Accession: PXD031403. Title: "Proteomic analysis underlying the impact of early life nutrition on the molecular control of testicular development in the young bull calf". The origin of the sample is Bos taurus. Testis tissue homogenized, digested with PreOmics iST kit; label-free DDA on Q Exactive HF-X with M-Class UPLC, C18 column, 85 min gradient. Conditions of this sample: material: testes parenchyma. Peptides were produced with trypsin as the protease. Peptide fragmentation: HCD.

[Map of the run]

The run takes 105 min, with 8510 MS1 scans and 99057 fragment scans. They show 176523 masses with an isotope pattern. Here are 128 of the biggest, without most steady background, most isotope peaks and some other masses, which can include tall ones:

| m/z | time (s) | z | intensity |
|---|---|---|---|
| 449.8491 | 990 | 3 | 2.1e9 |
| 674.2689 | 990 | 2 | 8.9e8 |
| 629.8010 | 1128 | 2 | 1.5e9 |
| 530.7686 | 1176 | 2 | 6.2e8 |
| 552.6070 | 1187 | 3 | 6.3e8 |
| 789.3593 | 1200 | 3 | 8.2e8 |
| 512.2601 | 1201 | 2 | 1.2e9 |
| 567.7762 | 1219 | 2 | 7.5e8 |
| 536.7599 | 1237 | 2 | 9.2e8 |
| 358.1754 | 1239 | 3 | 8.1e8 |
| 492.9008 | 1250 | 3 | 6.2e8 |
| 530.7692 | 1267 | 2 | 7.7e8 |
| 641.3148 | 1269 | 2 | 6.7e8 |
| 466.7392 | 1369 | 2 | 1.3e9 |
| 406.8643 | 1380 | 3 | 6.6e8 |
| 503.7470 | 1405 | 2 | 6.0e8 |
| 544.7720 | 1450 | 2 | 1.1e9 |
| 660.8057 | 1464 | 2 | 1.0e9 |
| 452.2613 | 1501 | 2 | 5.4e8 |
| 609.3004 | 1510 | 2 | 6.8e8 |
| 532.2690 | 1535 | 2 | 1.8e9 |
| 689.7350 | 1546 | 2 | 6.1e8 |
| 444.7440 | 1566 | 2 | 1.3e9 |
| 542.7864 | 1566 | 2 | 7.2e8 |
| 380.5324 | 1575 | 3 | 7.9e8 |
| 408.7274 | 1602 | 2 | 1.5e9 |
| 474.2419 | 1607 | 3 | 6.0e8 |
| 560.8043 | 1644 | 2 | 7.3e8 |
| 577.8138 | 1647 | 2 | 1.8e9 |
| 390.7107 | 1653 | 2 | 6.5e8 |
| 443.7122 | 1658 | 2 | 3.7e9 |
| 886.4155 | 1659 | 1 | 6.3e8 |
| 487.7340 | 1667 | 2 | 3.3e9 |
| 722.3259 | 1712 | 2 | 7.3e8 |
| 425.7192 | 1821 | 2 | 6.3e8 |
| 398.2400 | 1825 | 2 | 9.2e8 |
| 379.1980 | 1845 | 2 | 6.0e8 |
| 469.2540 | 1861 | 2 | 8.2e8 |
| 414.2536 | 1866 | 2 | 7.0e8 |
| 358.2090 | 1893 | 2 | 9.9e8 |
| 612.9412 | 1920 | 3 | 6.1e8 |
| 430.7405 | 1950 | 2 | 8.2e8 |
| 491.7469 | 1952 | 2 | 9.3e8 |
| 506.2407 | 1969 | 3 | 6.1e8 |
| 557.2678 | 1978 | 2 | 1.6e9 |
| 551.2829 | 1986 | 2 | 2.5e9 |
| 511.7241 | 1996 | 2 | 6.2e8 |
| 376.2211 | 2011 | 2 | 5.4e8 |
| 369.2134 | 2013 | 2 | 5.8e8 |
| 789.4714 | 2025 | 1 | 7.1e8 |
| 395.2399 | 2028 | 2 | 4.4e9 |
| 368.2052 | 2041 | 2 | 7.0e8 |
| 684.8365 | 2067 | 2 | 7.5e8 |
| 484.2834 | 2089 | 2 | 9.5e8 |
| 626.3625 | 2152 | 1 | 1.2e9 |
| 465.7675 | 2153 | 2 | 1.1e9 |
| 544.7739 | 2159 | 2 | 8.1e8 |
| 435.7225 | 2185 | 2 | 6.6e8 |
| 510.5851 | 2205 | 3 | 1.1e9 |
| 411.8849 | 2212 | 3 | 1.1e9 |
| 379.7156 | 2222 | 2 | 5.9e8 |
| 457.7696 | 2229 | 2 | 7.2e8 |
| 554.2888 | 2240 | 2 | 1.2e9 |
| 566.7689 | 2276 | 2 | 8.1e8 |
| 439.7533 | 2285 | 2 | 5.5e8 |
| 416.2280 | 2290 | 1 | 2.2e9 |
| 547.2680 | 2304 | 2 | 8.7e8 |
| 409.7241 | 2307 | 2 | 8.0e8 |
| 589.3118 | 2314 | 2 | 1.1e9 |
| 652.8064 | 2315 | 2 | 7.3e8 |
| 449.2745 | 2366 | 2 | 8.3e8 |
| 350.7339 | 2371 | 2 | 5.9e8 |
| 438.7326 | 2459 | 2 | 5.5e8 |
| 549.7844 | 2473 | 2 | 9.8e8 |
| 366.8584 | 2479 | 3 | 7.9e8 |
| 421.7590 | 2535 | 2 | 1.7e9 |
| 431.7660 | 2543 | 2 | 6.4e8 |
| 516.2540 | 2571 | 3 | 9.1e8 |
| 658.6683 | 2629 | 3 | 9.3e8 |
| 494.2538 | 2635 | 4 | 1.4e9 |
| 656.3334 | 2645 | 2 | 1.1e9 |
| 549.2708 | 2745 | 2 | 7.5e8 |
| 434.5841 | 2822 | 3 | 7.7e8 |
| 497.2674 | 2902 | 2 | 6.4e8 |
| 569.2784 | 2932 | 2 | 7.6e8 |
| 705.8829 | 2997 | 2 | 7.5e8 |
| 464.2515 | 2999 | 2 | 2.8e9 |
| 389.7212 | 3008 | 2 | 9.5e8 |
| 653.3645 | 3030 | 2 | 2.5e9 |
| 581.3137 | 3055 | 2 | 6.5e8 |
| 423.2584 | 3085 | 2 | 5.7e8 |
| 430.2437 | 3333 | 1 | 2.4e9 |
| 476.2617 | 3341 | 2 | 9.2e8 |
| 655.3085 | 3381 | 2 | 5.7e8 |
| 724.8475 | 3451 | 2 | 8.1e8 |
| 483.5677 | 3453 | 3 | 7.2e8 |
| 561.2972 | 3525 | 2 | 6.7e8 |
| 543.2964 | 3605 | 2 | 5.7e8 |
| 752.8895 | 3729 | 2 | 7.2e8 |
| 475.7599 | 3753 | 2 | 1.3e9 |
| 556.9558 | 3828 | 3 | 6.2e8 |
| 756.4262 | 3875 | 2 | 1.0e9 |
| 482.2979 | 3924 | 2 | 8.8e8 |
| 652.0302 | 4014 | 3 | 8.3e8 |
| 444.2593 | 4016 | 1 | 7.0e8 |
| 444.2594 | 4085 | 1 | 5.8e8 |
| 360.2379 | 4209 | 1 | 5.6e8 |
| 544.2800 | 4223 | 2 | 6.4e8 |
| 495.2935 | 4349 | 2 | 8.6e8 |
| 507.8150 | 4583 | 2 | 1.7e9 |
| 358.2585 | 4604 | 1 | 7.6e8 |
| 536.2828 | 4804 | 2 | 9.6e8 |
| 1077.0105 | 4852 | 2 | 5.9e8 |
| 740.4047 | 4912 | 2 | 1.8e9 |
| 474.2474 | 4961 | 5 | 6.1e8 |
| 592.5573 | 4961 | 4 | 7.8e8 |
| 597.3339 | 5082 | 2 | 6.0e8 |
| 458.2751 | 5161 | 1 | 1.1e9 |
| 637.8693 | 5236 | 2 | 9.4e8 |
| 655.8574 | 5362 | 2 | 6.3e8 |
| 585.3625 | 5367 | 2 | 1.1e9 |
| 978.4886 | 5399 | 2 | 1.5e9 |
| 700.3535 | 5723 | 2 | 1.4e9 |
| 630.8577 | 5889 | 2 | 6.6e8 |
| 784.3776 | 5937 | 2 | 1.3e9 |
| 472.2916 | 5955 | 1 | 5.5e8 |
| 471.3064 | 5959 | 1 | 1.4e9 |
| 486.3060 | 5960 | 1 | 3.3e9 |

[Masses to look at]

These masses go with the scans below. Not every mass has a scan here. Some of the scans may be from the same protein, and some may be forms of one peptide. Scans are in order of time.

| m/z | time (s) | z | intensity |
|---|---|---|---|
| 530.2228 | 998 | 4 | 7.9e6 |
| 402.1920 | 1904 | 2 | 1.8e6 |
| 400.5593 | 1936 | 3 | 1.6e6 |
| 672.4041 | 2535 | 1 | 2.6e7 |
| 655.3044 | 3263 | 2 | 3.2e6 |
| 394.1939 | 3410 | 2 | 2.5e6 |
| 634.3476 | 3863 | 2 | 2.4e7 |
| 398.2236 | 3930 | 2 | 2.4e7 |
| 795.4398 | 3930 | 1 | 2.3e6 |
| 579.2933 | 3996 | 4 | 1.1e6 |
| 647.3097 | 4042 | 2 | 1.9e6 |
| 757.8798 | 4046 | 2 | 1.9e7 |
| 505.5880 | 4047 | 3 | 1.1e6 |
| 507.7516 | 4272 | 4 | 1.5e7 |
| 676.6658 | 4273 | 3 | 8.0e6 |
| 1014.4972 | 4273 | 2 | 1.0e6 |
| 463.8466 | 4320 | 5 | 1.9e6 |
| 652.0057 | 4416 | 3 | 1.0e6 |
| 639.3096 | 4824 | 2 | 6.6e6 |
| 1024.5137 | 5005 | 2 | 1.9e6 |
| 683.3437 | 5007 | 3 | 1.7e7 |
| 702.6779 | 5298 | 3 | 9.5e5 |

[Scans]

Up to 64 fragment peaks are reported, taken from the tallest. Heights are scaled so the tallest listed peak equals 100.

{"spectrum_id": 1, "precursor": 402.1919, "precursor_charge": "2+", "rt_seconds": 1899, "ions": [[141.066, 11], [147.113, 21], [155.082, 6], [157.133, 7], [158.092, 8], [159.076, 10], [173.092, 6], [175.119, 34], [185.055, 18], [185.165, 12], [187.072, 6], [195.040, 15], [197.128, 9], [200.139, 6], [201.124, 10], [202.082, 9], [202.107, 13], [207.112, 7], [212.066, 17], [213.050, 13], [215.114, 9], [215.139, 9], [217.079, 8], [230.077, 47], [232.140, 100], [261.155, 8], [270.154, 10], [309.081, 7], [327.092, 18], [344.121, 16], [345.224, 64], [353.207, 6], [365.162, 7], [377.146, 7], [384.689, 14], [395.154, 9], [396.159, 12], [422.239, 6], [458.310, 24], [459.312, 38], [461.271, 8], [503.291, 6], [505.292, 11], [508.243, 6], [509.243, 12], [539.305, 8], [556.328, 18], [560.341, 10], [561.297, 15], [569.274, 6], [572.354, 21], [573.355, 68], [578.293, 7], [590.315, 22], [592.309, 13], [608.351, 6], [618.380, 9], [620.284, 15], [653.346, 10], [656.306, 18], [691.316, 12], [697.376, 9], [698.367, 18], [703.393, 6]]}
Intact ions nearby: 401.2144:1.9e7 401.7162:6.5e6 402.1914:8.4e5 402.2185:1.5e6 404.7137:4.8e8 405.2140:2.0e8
Proposed peptide: FSM[Oxidation]AGFK
Posterior probability: 0.90
Source protein: AHNAK nucleoprotein (AHNAK, A0A3Q1NE82)
Marked peaks: 147.113 = y1, 207.112 = a2, 422.239 = y4, 569.274 = y5, 592.309 = y6-CH4SO, 656.306 = y6
Looks chimeric with: DNNLLGR/2 at m/z 401.21, with 175.119 = y1, 230.077 = b2, 232.140 = y2, 344.121 = b3, 345.224 = y3, 458.310 = y4, 572.354 = y5

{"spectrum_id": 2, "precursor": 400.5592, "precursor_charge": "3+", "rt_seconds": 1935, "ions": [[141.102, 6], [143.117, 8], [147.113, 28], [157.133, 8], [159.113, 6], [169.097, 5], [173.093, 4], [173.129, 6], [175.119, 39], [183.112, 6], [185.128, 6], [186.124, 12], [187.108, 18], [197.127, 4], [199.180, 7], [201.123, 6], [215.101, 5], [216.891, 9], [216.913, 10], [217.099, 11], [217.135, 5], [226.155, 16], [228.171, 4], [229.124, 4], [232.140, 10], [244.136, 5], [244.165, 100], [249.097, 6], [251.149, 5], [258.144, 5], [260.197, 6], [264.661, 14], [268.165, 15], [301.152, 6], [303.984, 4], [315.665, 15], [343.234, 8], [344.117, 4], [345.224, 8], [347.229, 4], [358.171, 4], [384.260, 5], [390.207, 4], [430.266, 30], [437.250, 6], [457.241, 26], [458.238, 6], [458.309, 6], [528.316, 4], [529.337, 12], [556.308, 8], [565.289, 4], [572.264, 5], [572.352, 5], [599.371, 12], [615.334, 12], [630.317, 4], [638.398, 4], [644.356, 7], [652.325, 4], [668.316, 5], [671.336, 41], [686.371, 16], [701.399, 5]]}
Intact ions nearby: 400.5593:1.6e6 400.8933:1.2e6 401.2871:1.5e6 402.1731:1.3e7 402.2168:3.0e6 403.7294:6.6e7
Proposed peptide: VK[Carbamidomethyl]GDVDVSVPK
Posterior probability: 0.70
Source protein: AHNAK nucleoprotein (AHNAK, A0A3Q1NE82), if the peptide is right
Marked peaks: 147.113 = y1, 159.113 = internal-VS-CO, 169.097 = internal-VS-H2O, 187.108 = internal-VS, 197.127 = internal-VP, 215.101 = internal-DV, 226.155 = y2-H2O, 229.124 = b4^2, 244.165 = y2, 268.165 = b2-NH3, 343.234 = y3, 358.171 = internal-K[Carbamidomethyl]GD, 430.266 = y4, 457.241 = b4, 458.238 = y9^2, 528.316 = a5, 529.337 = y5, 556.308 = b5, 644.356 = y6, 671.336 = b6

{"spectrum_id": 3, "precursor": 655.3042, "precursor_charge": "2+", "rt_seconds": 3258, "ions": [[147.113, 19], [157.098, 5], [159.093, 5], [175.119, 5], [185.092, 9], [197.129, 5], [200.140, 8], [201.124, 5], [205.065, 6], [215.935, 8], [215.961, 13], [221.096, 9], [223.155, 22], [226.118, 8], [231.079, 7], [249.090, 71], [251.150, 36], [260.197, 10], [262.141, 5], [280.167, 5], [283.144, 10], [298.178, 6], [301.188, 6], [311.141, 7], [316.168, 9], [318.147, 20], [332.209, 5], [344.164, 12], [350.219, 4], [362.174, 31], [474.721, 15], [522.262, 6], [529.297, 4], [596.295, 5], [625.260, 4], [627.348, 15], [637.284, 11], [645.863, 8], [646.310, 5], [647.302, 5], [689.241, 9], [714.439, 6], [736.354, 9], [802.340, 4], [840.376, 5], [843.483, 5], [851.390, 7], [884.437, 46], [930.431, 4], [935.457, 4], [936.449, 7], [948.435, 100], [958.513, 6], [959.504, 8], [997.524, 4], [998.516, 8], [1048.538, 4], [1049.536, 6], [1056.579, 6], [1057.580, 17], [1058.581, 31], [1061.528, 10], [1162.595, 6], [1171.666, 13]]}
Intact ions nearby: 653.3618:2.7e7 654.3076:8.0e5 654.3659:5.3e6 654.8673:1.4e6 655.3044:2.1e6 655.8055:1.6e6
Proposed peptide: M[Oxidation]TLPDVDM[Oxidation]DLK
Posterior probability: 0.99
Source protein: AHNAK nucleoprotein (AHNAK, A0A3Q1NE82)
Marked peaks: 147.113 = y1, 185.092 = b2-CH4SO, 221.096 = a2, 231.079 = b2-H2O, 249.090 = b2, 260.197 = y2, 298.178 = b3-CH4SO, 344.164 = b3-H2O, 362.174 = b3, 474.721 = y8^2, 522.262 = y4, 637.284 = y5, 689.241 = internal-PDVDM[Oxidation]D, 736.354 = y6, 851.390 = y7, 884.437 = y8-CH4SO, 930.431 = y8-H2O, 948.435 = y8, 997.524 = y9-CH4SO, 1061.528 = y9

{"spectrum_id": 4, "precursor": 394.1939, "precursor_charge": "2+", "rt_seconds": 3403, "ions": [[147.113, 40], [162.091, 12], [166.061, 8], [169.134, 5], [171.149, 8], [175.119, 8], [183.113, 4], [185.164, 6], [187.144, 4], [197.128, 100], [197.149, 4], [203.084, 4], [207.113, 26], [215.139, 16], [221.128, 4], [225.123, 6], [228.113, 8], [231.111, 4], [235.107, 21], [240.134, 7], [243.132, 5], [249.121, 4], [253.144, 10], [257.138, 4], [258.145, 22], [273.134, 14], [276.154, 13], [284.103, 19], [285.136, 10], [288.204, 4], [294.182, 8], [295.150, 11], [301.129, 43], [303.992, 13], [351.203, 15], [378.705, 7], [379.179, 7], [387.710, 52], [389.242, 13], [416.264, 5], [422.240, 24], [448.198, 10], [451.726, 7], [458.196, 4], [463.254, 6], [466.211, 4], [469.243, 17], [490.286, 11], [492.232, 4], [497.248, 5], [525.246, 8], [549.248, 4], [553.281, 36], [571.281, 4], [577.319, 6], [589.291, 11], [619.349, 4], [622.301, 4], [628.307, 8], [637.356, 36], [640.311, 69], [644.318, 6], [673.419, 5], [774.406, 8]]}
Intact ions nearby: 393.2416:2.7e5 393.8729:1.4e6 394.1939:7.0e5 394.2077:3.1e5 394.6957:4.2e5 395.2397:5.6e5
Relative to scan 1, this peptide measures about 16.00 Da lighter. Shared peaks include that scan's y1 and y4. Shifted by that mass: scan 1's y5 to 553.281, y6 to 640.311.
Proposed peptide: FSMAGFK
Posterior probability: 0.99
Source protein: AHNAK nucleoprotein (AHNAK, A0A3Q1NE82)
Marked peaks: 147.113 = y1, 207.113 = a2, 235.107 = b2, 294.182 = y2, 351.203 = y3, 422.240 = y4, 553.281 = y5, 622.301 = y6-H2O, 640.311 = y6

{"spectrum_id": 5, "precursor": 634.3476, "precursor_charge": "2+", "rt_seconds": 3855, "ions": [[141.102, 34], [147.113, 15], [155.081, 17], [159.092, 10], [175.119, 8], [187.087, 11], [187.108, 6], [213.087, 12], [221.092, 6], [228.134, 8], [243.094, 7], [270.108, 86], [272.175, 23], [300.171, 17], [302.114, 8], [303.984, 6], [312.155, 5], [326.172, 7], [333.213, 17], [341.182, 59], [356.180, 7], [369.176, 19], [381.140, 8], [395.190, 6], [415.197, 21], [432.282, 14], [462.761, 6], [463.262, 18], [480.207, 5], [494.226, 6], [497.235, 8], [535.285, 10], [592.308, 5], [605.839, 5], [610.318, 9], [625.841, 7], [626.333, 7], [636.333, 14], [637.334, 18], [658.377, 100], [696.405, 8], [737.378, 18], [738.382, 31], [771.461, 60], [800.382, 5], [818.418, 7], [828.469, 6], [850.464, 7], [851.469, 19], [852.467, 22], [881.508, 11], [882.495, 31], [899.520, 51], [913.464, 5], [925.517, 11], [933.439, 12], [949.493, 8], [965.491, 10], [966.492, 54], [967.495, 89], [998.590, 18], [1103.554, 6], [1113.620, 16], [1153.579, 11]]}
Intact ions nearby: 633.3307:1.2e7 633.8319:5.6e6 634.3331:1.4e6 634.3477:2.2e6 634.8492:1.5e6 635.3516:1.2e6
Proposed peptide: GPDVQLPEVSVK
Posterior probability: 0.99
Source protein: AHNAK nucleoprotein (AHNAK, A0A3Q1NE82)
Marked peaks: 147.113 = y1, 155.081 = b2, 187.108 = internal-VS, 213.087 = internal-PD, 228.134 = internal-VQ, 270.108 = b3, 312.155 = internal-PDV, 326.172 = internal-PEV, 333.213 = y3, 341.182 = a4, 369.176 = b4, 432.282 = y4, 480.207 = b5-NH3, 497.235 = b5, 592.308 = b6-H2O, 605.839 = y11^2, 610.318 = b6, 625.841 = precursor-NH3^2, 658.377 = y6, 771.461 = y7, 881.508 = y8-H2O, 882.495 = y8-NH3, 899.520 = y8, 998.590 = y9, 1113.620 = y10
Looks chimeric with: LWDLTTGTTTR/2 at m/z 632.83, with 175.119 = y1, 300.171 = b2, 415.197 = b3, 535.285 = y5, 636.333 = y6, 737.378 = y7, 850.464 = y8, 965.491 = y9

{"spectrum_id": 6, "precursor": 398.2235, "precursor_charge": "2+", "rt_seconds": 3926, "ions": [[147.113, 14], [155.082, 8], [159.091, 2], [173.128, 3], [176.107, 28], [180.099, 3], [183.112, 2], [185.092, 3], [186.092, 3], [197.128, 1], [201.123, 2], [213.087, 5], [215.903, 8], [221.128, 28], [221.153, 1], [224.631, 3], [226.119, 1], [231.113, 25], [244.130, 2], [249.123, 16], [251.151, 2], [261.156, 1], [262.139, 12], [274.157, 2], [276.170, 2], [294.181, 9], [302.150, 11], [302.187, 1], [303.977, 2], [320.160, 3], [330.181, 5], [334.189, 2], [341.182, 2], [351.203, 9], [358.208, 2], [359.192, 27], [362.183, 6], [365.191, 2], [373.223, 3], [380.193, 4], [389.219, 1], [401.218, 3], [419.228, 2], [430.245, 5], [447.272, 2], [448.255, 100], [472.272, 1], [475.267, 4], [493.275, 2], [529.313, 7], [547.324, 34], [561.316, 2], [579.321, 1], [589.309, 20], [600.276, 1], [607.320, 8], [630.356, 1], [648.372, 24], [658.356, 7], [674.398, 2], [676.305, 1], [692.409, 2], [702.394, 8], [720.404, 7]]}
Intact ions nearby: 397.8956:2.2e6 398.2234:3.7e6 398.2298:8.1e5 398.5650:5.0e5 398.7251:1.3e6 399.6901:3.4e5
Proposed peptide: FTVPGFK
Posterior probability: 0.99
Source protein: AHNAK nucleoprotein (AHNAK, A0A3Q1NE82)
Marked peaks: 147.113 = y1, 155.082 = internal-PG, 173.128 = internal-TV-CO, 183.112 = internal-TV-H2O, 197.128 = internal-VP, 201.123 = internal-TV, 221.128 = a2, 224.631 = y4^2, 231.113 = b2-H2O, 249.123 = b2, 276.170 = y2-H2O, 294.181 = y2, 302.150 = internal-PGF, 330.181 = b3-H2O, 351.203 = y3, 389.219 = precursor-H2O^2, 401.218 = internal-VPGF, 430.245 = y4-H2O, 448.255 = y4, 547.324 = y5, 630.356 = y6-H2O, 648.372 = y6

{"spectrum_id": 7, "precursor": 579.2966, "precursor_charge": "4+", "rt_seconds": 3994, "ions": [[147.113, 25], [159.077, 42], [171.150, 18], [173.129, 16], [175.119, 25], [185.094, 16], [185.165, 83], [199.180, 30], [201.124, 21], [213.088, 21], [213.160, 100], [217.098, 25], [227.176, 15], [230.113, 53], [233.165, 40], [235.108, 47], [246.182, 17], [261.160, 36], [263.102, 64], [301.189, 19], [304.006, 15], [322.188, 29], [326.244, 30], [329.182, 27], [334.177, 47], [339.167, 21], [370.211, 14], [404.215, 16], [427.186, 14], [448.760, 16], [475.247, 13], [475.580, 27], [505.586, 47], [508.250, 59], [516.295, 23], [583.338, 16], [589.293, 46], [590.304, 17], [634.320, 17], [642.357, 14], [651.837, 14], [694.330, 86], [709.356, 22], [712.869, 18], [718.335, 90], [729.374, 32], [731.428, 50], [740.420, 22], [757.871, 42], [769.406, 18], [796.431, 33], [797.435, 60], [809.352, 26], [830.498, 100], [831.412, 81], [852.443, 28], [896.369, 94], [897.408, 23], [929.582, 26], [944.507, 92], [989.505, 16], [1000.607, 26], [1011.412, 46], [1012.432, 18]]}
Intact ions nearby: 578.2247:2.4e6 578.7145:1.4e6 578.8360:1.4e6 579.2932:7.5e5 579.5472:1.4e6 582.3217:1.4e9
Proposed peptide: SAKVDIDAPDVDVHGPDWHLK
Posterior probability: 0.90
Source protein: AHNAK nucleoprotein (AHNAK, A0A3Q1NE82)
Marked peaks: 147.113 = y1, 159.077 = b2, 505.586 = y13^3, 583.338 = y4, 651.837 = y11^2, 709.356 = y12^2, 729.374 = b7, 757.871 = y13^2, 852.443 = y7, 989.505 = y8

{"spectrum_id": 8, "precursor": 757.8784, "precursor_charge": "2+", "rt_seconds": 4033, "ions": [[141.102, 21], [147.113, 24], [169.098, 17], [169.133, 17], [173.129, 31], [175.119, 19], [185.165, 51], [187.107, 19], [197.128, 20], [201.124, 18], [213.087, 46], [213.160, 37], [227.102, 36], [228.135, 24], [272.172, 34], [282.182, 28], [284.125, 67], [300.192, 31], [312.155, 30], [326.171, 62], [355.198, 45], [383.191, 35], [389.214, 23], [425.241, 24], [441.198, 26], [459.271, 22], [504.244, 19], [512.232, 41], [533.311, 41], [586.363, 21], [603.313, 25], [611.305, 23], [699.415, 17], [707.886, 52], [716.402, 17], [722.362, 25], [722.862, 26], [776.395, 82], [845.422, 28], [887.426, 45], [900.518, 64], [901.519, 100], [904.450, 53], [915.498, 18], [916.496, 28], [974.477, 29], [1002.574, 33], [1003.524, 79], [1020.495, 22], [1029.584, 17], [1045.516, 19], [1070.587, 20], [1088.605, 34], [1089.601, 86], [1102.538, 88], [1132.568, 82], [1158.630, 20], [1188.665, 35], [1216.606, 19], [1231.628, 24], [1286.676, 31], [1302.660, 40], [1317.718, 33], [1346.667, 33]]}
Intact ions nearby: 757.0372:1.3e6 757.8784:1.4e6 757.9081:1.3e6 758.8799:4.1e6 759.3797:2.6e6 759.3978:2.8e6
Proposed peptide: APDVEVQGADWSLK
Posterior probability: 0.99
Source protein: AHNAK nucleoprotein (AHNAK, A0A3Q1NE82)
Marked peaks: 141.102 = a2, 147.113 = y1, 169.098 = b2, 284.125 = b3, 312.155 = internal-PDV, 355.198 = a4, 383.191 = b4, 441.198 = internal-PDVE, 512.232 = b5, 533.311 = y4, 611.305 = b6, 722.362 = y13^2, 722.862 = y13^2+i, 776.395 = y7, 887.426 = y8-NH3, 904.450 = y8, 1003.524 = y9, 1132.568 = y10, 1231.628 = y11, 1346.667 = y12

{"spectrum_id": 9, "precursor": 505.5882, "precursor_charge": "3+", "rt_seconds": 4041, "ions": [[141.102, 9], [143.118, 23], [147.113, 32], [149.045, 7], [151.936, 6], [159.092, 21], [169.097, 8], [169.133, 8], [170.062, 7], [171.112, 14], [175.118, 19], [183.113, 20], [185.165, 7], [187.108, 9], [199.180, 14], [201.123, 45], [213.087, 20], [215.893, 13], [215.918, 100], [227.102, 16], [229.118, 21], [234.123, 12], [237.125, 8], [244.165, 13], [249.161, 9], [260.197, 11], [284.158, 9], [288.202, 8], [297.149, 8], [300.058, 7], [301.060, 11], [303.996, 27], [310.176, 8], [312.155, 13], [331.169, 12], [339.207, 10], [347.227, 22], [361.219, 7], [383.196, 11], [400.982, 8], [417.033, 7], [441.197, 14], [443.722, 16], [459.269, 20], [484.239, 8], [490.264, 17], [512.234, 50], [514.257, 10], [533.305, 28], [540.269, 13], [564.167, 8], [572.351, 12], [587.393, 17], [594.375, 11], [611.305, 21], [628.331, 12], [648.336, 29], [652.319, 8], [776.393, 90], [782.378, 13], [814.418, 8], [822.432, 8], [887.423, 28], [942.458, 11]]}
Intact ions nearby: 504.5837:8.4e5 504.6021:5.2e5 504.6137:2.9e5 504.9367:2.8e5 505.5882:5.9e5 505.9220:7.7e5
Same neutral mass as scan 8, at another charge and at about the same time. Shared peaks include that scan's b2, b4, b5, b6, y1, y4 and y7.
Proposed peptide: APDVEVQGADWSLK
Posterior probability: 0.99
Source protein: AHNAK nucleoprotein (AHNAK, A0A3Q1NE82)
Marked peaks: 141.102 = a2, 147.113 = y1, 159.092 = W immonium, 169.097 = b2, 260.197 = y2, 312.155 = internal-PDV, 347.227 = y3, 383.196 = b4, 441.197 = internal-PDVE, 443.722 = y8-H2O^2, 484.239 = a5, 512.234 = b5, 533.305 = y4, 540.269 = internal-PDVEV, 611.305 = b6, 648.336 = y5, 776.393 = y7, 887.423 = y8-NH3

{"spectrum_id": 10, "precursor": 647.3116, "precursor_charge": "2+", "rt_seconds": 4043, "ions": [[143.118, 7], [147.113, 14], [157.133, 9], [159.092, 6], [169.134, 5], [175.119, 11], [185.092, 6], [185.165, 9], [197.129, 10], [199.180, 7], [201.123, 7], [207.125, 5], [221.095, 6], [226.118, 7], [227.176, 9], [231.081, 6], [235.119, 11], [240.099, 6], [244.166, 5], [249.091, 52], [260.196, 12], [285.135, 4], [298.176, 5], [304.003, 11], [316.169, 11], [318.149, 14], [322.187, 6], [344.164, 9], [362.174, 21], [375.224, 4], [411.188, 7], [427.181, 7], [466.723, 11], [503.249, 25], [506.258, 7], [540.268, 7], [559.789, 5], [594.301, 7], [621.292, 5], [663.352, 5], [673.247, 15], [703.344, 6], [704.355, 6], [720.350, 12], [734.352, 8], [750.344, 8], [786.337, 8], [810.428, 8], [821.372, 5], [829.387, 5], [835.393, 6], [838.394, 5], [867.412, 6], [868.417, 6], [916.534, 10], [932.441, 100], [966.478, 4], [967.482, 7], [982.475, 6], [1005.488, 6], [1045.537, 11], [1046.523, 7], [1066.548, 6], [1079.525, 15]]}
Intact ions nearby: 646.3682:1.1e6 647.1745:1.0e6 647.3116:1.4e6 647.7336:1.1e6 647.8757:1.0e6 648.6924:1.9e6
Against scan 3, this peptide measures about 15.99 Da lighter. Recurring here: that scan's b2, b3, y1 and y2. Moved by the same mass, divided by the ion's charge: scan 3's y5 to 621.292, y7 to 835.393, y8 to 932.441, y8^2 to 466.723.
Proposed peptide: M[Oxidation]TLPDVDMDLK
Posterior probability: 0.90
Source protein: AHNAK nucleoprotein (AHNAK, A0A3Q1NE82)
Marked peaks: 147.113 = y1, 185.092 = b2-CH4SO, 221.095 = a2, 231.081 = b2-H2O, 249.091 = b2, 260.196 = y2, 298.176 = b3-CH4SO, 344.164 = b3-H2O, 362.174 = b3, 375.224 = y3, 427.181 = internal-PDVD, 466.723 = y8^2, 621.292 = y5, 673.247 = internal-PDVDMD, 835.393 = y7, 932.441 = y8

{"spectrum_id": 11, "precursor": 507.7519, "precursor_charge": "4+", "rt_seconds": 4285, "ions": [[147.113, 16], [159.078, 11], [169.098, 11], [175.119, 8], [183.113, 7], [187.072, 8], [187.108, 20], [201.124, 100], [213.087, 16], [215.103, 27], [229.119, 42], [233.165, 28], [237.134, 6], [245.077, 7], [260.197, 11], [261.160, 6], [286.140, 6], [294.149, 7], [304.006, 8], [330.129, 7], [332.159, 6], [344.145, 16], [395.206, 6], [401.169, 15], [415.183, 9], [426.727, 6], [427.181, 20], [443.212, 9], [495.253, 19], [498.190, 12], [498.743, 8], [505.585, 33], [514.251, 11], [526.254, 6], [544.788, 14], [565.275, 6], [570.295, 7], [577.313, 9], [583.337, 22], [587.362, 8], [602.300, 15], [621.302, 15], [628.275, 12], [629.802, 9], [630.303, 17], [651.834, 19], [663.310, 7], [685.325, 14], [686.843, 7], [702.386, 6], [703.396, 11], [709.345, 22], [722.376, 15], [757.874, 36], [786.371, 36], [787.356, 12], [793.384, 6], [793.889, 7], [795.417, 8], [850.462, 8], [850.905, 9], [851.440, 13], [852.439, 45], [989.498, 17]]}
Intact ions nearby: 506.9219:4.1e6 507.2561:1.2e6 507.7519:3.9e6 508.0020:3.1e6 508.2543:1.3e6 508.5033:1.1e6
Against scan 7, the neutral mass is about 286.18 Da lighter. The peaks in common include that scan's y1, y4, y7, y8, y11^2, y12^2, y13^2 and y13^3.
Proposed peptide: VDIDAPDVDVHGPDWHLK
Posterior probability: 0.99
Source protein: AHNAK nucleoprotein (AHNAK, A0A3Q1NE82)
Marked peaks: 147.113 = y1, 187.108 = a2, 215.103 = b2, 260.197 = y2, 330.129 = internal-DVD, 344.145 = internal-DID, 415.183 = internal-DIDA, 426.727 = y7^2, 427.181 = internal-PDVD, 443.212 = b4, 495.253 = y8^2, 505.585 = y13^3, 514.251 = b5, 526.254 = internal-PDVDV, 544.788 = y9^2, 583.337 = y4, 602.300 = y10^2, 651.834 = y11^2, 663.310 = internal-PDVDVH, 709.345 = y12^2, 757.874 = y13^2, 795.417 = y6, 850.905 = y15^2, 852.439 = y7, 989.498 = y8

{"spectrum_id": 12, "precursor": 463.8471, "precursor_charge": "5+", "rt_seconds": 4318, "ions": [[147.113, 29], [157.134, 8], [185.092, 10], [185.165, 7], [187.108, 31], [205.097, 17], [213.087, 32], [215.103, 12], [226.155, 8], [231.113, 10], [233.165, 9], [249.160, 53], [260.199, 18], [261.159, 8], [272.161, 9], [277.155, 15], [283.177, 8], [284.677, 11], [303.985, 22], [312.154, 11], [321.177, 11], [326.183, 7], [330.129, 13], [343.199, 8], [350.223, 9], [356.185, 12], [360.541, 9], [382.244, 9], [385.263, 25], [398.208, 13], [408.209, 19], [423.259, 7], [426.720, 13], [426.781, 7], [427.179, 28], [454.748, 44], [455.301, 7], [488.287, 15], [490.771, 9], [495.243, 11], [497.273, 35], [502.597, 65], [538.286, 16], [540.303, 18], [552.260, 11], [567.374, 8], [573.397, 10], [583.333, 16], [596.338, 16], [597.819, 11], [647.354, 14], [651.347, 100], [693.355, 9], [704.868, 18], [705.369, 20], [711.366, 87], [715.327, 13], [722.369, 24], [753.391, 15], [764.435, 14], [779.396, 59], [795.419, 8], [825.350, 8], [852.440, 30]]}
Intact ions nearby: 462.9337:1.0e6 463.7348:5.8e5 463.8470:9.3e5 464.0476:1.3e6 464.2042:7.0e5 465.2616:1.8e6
Proposed peptide: GPKVDVDVPDVDVKGPDWHLK
Posterior probability: 0.99
Source protein: AHNAK nucleoprotein (AHNAK, A0A3Q1NE82)
Marked peaks: 147.113 = y1, 260.199 = y2, 283.177 = b3, 312.154 = internal-DVP, 330.129 = internal-DVD, 343.199 = internal-KVD, 356.185 = b7^2, 360.541 = y9^3, 382.244 = b4, 398.208 = y6^2, 426.720 = y7^2, 490.771 = y8^2, 497.273 = b5, 502.597 = y13^3, 540.303 = y9^2, 552.260 = internal-DWHL, 583.333 = y4, 596.338 = b6, 597.819 = y10^2, 647.354 = y11^2, 693.355 = b7-H2O, 704.868 = y12^2, 705.369 = y12^2+i, 711.366 = b7, 753.391 = y13^2, 795.419 = y6, 852.440 = y7

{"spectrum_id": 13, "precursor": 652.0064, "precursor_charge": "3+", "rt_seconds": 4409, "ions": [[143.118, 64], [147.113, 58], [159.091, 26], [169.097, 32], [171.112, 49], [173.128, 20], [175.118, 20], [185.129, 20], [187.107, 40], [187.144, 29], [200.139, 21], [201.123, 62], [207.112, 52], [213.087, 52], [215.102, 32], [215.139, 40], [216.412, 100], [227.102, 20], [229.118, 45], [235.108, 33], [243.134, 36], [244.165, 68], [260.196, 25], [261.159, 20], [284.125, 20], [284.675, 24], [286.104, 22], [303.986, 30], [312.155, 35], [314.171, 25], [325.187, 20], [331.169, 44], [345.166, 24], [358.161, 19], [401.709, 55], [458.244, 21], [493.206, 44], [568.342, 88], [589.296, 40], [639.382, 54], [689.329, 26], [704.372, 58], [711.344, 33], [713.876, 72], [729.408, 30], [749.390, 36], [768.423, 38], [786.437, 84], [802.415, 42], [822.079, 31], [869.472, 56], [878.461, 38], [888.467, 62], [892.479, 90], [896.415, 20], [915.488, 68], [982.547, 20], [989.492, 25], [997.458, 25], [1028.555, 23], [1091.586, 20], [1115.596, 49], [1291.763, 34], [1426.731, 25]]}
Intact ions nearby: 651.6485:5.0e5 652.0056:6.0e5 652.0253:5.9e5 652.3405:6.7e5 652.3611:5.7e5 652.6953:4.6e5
Proposed peptide: VDIEAPDVSLEGPEGK[Carboxymethyl]LK
Posterior probability: 0.70
Source protein: AHNAK nucleoprotein (AHNAK, A0A3Q1NE82), if the peptide is right
Marked peaks: 147.113 = y1, 187.107 = a2, 215.102 = b2, 215.139 = y3-NH3^2, 260.196 = y2, 284.125 = internal-APD, 312.155 = internal-PDV, 314.171 = internal-IEA, 358.161 = internal-DIE, 458.244 = y8^2, 713.876 = y13^2, 729.408 = y6, 749.390 = y14^2, 768.423 = y7-H2O, 786.437 = y7, 915.488 = y8, 1028.555 = y9, 1115.596 = y10, 1426.731 = y13

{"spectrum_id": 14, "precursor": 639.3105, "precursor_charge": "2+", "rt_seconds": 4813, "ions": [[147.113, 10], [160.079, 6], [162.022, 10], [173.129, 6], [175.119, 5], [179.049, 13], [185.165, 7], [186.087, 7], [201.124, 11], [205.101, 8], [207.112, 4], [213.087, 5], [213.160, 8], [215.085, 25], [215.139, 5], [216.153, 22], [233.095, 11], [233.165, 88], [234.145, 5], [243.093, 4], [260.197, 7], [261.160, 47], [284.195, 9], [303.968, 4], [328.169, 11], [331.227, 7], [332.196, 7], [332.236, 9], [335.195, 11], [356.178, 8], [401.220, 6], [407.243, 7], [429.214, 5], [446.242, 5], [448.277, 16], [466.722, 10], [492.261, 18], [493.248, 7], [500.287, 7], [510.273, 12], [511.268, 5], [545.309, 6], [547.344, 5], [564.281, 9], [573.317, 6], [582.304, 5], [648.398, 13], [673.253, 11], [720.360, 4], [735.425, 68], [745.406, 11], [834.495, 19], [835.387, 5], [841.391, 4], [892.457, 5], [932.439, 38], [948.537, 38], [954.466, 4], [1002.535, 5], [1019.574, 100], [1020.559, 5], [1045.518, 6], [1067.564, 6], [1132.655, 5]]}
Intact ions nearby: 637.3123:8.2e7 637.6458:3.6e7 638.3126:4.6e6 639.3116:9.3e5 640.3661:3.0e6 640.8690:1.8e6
Relative to scan 10, the neutral mass is about 16.00 Da lighter. The peaks in common include scan 10's y1, y2, y7, y8 and y8^2. Shifted by that mass: that scan's b2 to 233.095.
Proposed peptide: MTLPDVDMDLK
Posterior probability: 0.99
Source protein: AHNAK nucleoprotein (AHNAK, A0A3Q1NE82)
Marked peaks: 147.113 = y1, 205.101 = a2, 215.085 = b2-H2O, 233.095 = b2, 260.197 = y2, 328.169 = b3-H2O, 466.722 = y8^2, 720.360 = y6, 835.387 = y7, 932.439 = y8, 1045.518 = y9

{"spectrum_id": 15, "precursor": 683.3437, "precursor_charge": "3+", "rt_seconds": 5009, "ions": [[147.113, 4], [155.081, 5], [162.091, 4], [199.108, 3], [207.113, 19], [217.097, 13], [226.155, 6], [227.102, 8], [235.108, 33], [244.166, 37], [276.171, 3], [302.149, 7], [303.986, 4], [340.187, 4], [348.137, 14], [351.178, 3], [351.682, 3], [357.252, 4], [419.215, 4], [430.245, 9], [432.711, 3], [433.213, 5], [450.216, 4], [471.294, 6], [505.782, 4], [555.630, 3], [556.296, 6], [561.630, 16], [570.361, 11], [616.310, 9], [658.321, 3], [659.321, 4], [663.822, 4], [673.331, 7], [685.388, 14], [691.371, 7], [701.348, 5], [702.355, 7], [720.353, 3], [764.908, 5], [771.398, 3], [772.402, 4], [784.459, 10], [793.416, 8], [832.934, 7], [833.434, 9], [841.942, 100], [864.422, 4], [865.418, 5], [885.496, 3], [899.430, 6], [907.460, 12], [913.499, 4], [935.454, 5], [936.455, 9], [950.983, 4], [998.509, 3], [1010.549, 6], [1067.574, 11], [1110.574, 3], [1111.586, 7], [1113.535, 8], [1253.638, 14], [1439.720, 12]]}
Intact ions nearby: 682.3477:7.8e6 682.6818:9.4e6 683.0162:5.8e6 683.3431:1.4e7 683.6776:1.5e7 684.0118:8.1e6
Proposed peptide: FSMPGFKGEGPEVDVNLPK
Posterior probability: 0.99
Source protein: AHNAK nucleoprotein (AHNAK, A0A3Q1NE82)
Marked peaks: 147.113 = y1, 155.081 = internal-PG, 199.108 = internal-PE-CO, 207.113 = a2, 217.097 = b2-H2O, 226.155 = y2-H2O, 227.102 = internal-PE, 235.108 = b2, 244.166 = y2, 276.171 = internal-FK, 302.149 = internal-PGF, 348.137 = b3-H2O, 357.252 = y3, 430.245 = internal-PGFK, 471.294 = y4, 505.782 = y9^2, 561.630 = y16^3, 570.361 = y5, 616.310 = internal-PGFKGE, 685.388 = y6, 691.371 = y13^2, 764.908 = y14^2, 784.459 = y7, 793.416 = y15^2, 832.934 = y16-H2O^2, 833.434 = y16-NH3^2, 841.942 = y16^2, 907.460 = y17^2, 913.499 = y8, 950.983 = y18^2, 1010.549 = y9, 1067.574 = y10, 1253.638 = y12
Looks chimeric with: RHPYFYAPELLYYANK/3 at m/z 682.35, with 658.321 = y5, 701.348 = b5, 864.422 = b6, 935.454 = b7

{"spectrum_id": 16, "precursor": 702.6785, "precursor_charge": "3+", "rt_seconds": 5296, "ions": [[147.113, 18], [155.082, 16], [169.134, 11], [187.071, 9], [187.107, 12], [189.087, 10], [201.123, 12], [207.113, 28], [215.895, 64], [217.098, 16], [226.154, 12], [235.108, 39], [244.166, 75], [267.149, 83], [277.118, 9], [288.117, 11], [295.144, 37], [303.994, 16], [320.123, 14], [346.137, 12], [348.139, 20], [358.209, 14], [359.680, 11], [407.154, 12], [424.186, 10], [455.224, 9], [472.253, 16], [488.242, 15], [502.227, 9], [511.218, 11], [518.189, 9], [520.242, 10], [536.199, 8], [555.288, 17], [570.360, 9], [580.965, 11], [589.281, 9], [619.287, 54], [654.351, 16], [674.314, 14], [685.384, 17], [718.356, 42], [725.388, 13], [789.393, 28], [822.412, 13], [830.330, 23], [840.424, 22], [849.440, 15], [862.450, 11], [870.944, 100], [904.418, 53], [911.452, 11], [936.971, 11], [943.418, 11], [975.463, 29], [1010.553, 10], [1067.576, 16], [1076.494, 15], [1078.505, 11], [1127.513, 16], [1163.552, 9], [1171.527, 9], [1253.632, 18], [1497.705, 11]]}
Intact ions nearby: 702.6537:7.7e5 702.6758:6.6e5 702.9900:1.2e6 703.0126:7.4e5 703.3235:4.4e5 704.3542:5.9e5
Relative to scan 15, this peptide measures about 58.00 Da heavier. The peaks in common include that scan's b2, y1, y2, y5, y6, y9, y10 and y12. Shifted by that mass, divided by the ion's charge: scan 15's y15^2 to 822.412, y16^2 to 870.944, y16^3 to 580.965.
Proposed peptide: FSMPGFK[Carboxymethyl]GEGPEVDVNLPK
Posterior probability: 0.70
Source protein: AHNAK nucleoprotein (AHNAK, A0A3Q1NE82), if the peptide is right
Marked peaks: 147.113 = y1, 207.113 = a2, 217.098 = b2-H2O, 226.154 = y2-H2O, 235.108 = b2, 244.166 = y2, 348.139 = b3-H2O, 520.242 = internal-FK[Carboxymethyl]GE, 570.360 = y5, 580.965 = y16^3, 674.314 = internal-PGFK[Carboxymethyl]GE, 685.384 = y6, 822.412 = y15^2, 870.944 = y16^2, 1010.553 = y9, 1067.576 = y10, 1253.632 = y12

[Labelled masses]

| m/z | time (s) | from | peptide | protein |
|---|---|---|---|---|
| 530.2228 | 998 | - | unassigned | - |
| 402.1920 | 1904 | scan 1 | FSM[Oxidation]AGFK | AHNAK |
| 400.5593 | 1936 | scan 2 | VK[Carbamidomethyl]GDVDVSVPK (uncertain) | AHNAK, if the peptide is right |
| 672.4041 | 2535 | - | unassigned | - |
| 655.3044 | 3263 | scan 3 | M[Oxidation]TLPDVDM[Oxidation]DLK | AHNAK |
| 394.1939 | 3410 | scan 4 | FSMAGFK | AHNAK |
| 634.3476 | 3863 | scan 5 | GPDVQLPEVSVK | AHNAK |
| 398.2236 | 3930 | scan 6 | FTVPGFK | AHNAK |
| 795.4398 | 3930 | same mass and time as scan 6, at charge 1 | FTVPGFK | AHNAK |
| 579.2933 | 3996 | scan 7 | SAKVDIDAPDVDVHGPDWHLK | AHNAK |
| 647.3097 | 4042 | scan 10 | M[Oxidation]TLPDVDMDLK | AHNAK |
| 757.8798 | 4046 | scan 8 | APDVEVQGADWSLK | AHNAK |
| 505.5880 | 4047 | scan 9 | APDVEVQGADWSLK | AHNAK |
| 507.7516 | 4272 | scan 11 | VDIDAPDVDVHGPDWHLK | AHNAK |
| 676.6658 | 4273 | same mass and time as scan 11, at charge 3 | VDIDAPDVDVHGPDWHLK | AHNAK |
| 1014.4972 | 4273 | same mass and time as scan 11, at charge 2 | VDIDAPDVDVHGPDWHLK | AHNAK |
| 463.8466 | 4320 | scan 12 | GPKVDVDVPDVDVKGPDWHLK | AHNAK |
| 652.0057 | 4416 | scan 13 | VDIEAPDVSLEGPEGK[Carboxymethyl]LK (uncertain) | AHNAK, if the peptide is right |
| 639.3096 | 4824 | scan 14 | MTLPDVDMDLK | AHNAK |
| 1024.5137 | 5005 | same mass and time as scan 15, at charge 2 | FSMPGFKGEGPEVDVNLPK | AHNAK |
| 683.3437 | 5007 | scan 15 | FSMPGFKGEGPEVDVNLPK | AHNAK |
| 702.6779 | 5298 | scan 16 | FSMPGFK[Carboxymethyl]GEGPEVDVNLPK (uncertain) | AHNAK, if the peptide is right |

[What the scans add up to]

- Scans 1, 3, 4, 5, 6, 7, 8, 9, 10, 11, 12, 14 and 15: 9 peptides of AHNAK nucleoprotein (AHNAK, A0A3Q1NE82). These scans cover residues 684-695, 759-765, 858-878, 887-893, 1069-1079, 1114-1127, 1235-1255 and 1264-1282 of its 5640 residues. Scans 2, 13 and 16 may belong here too.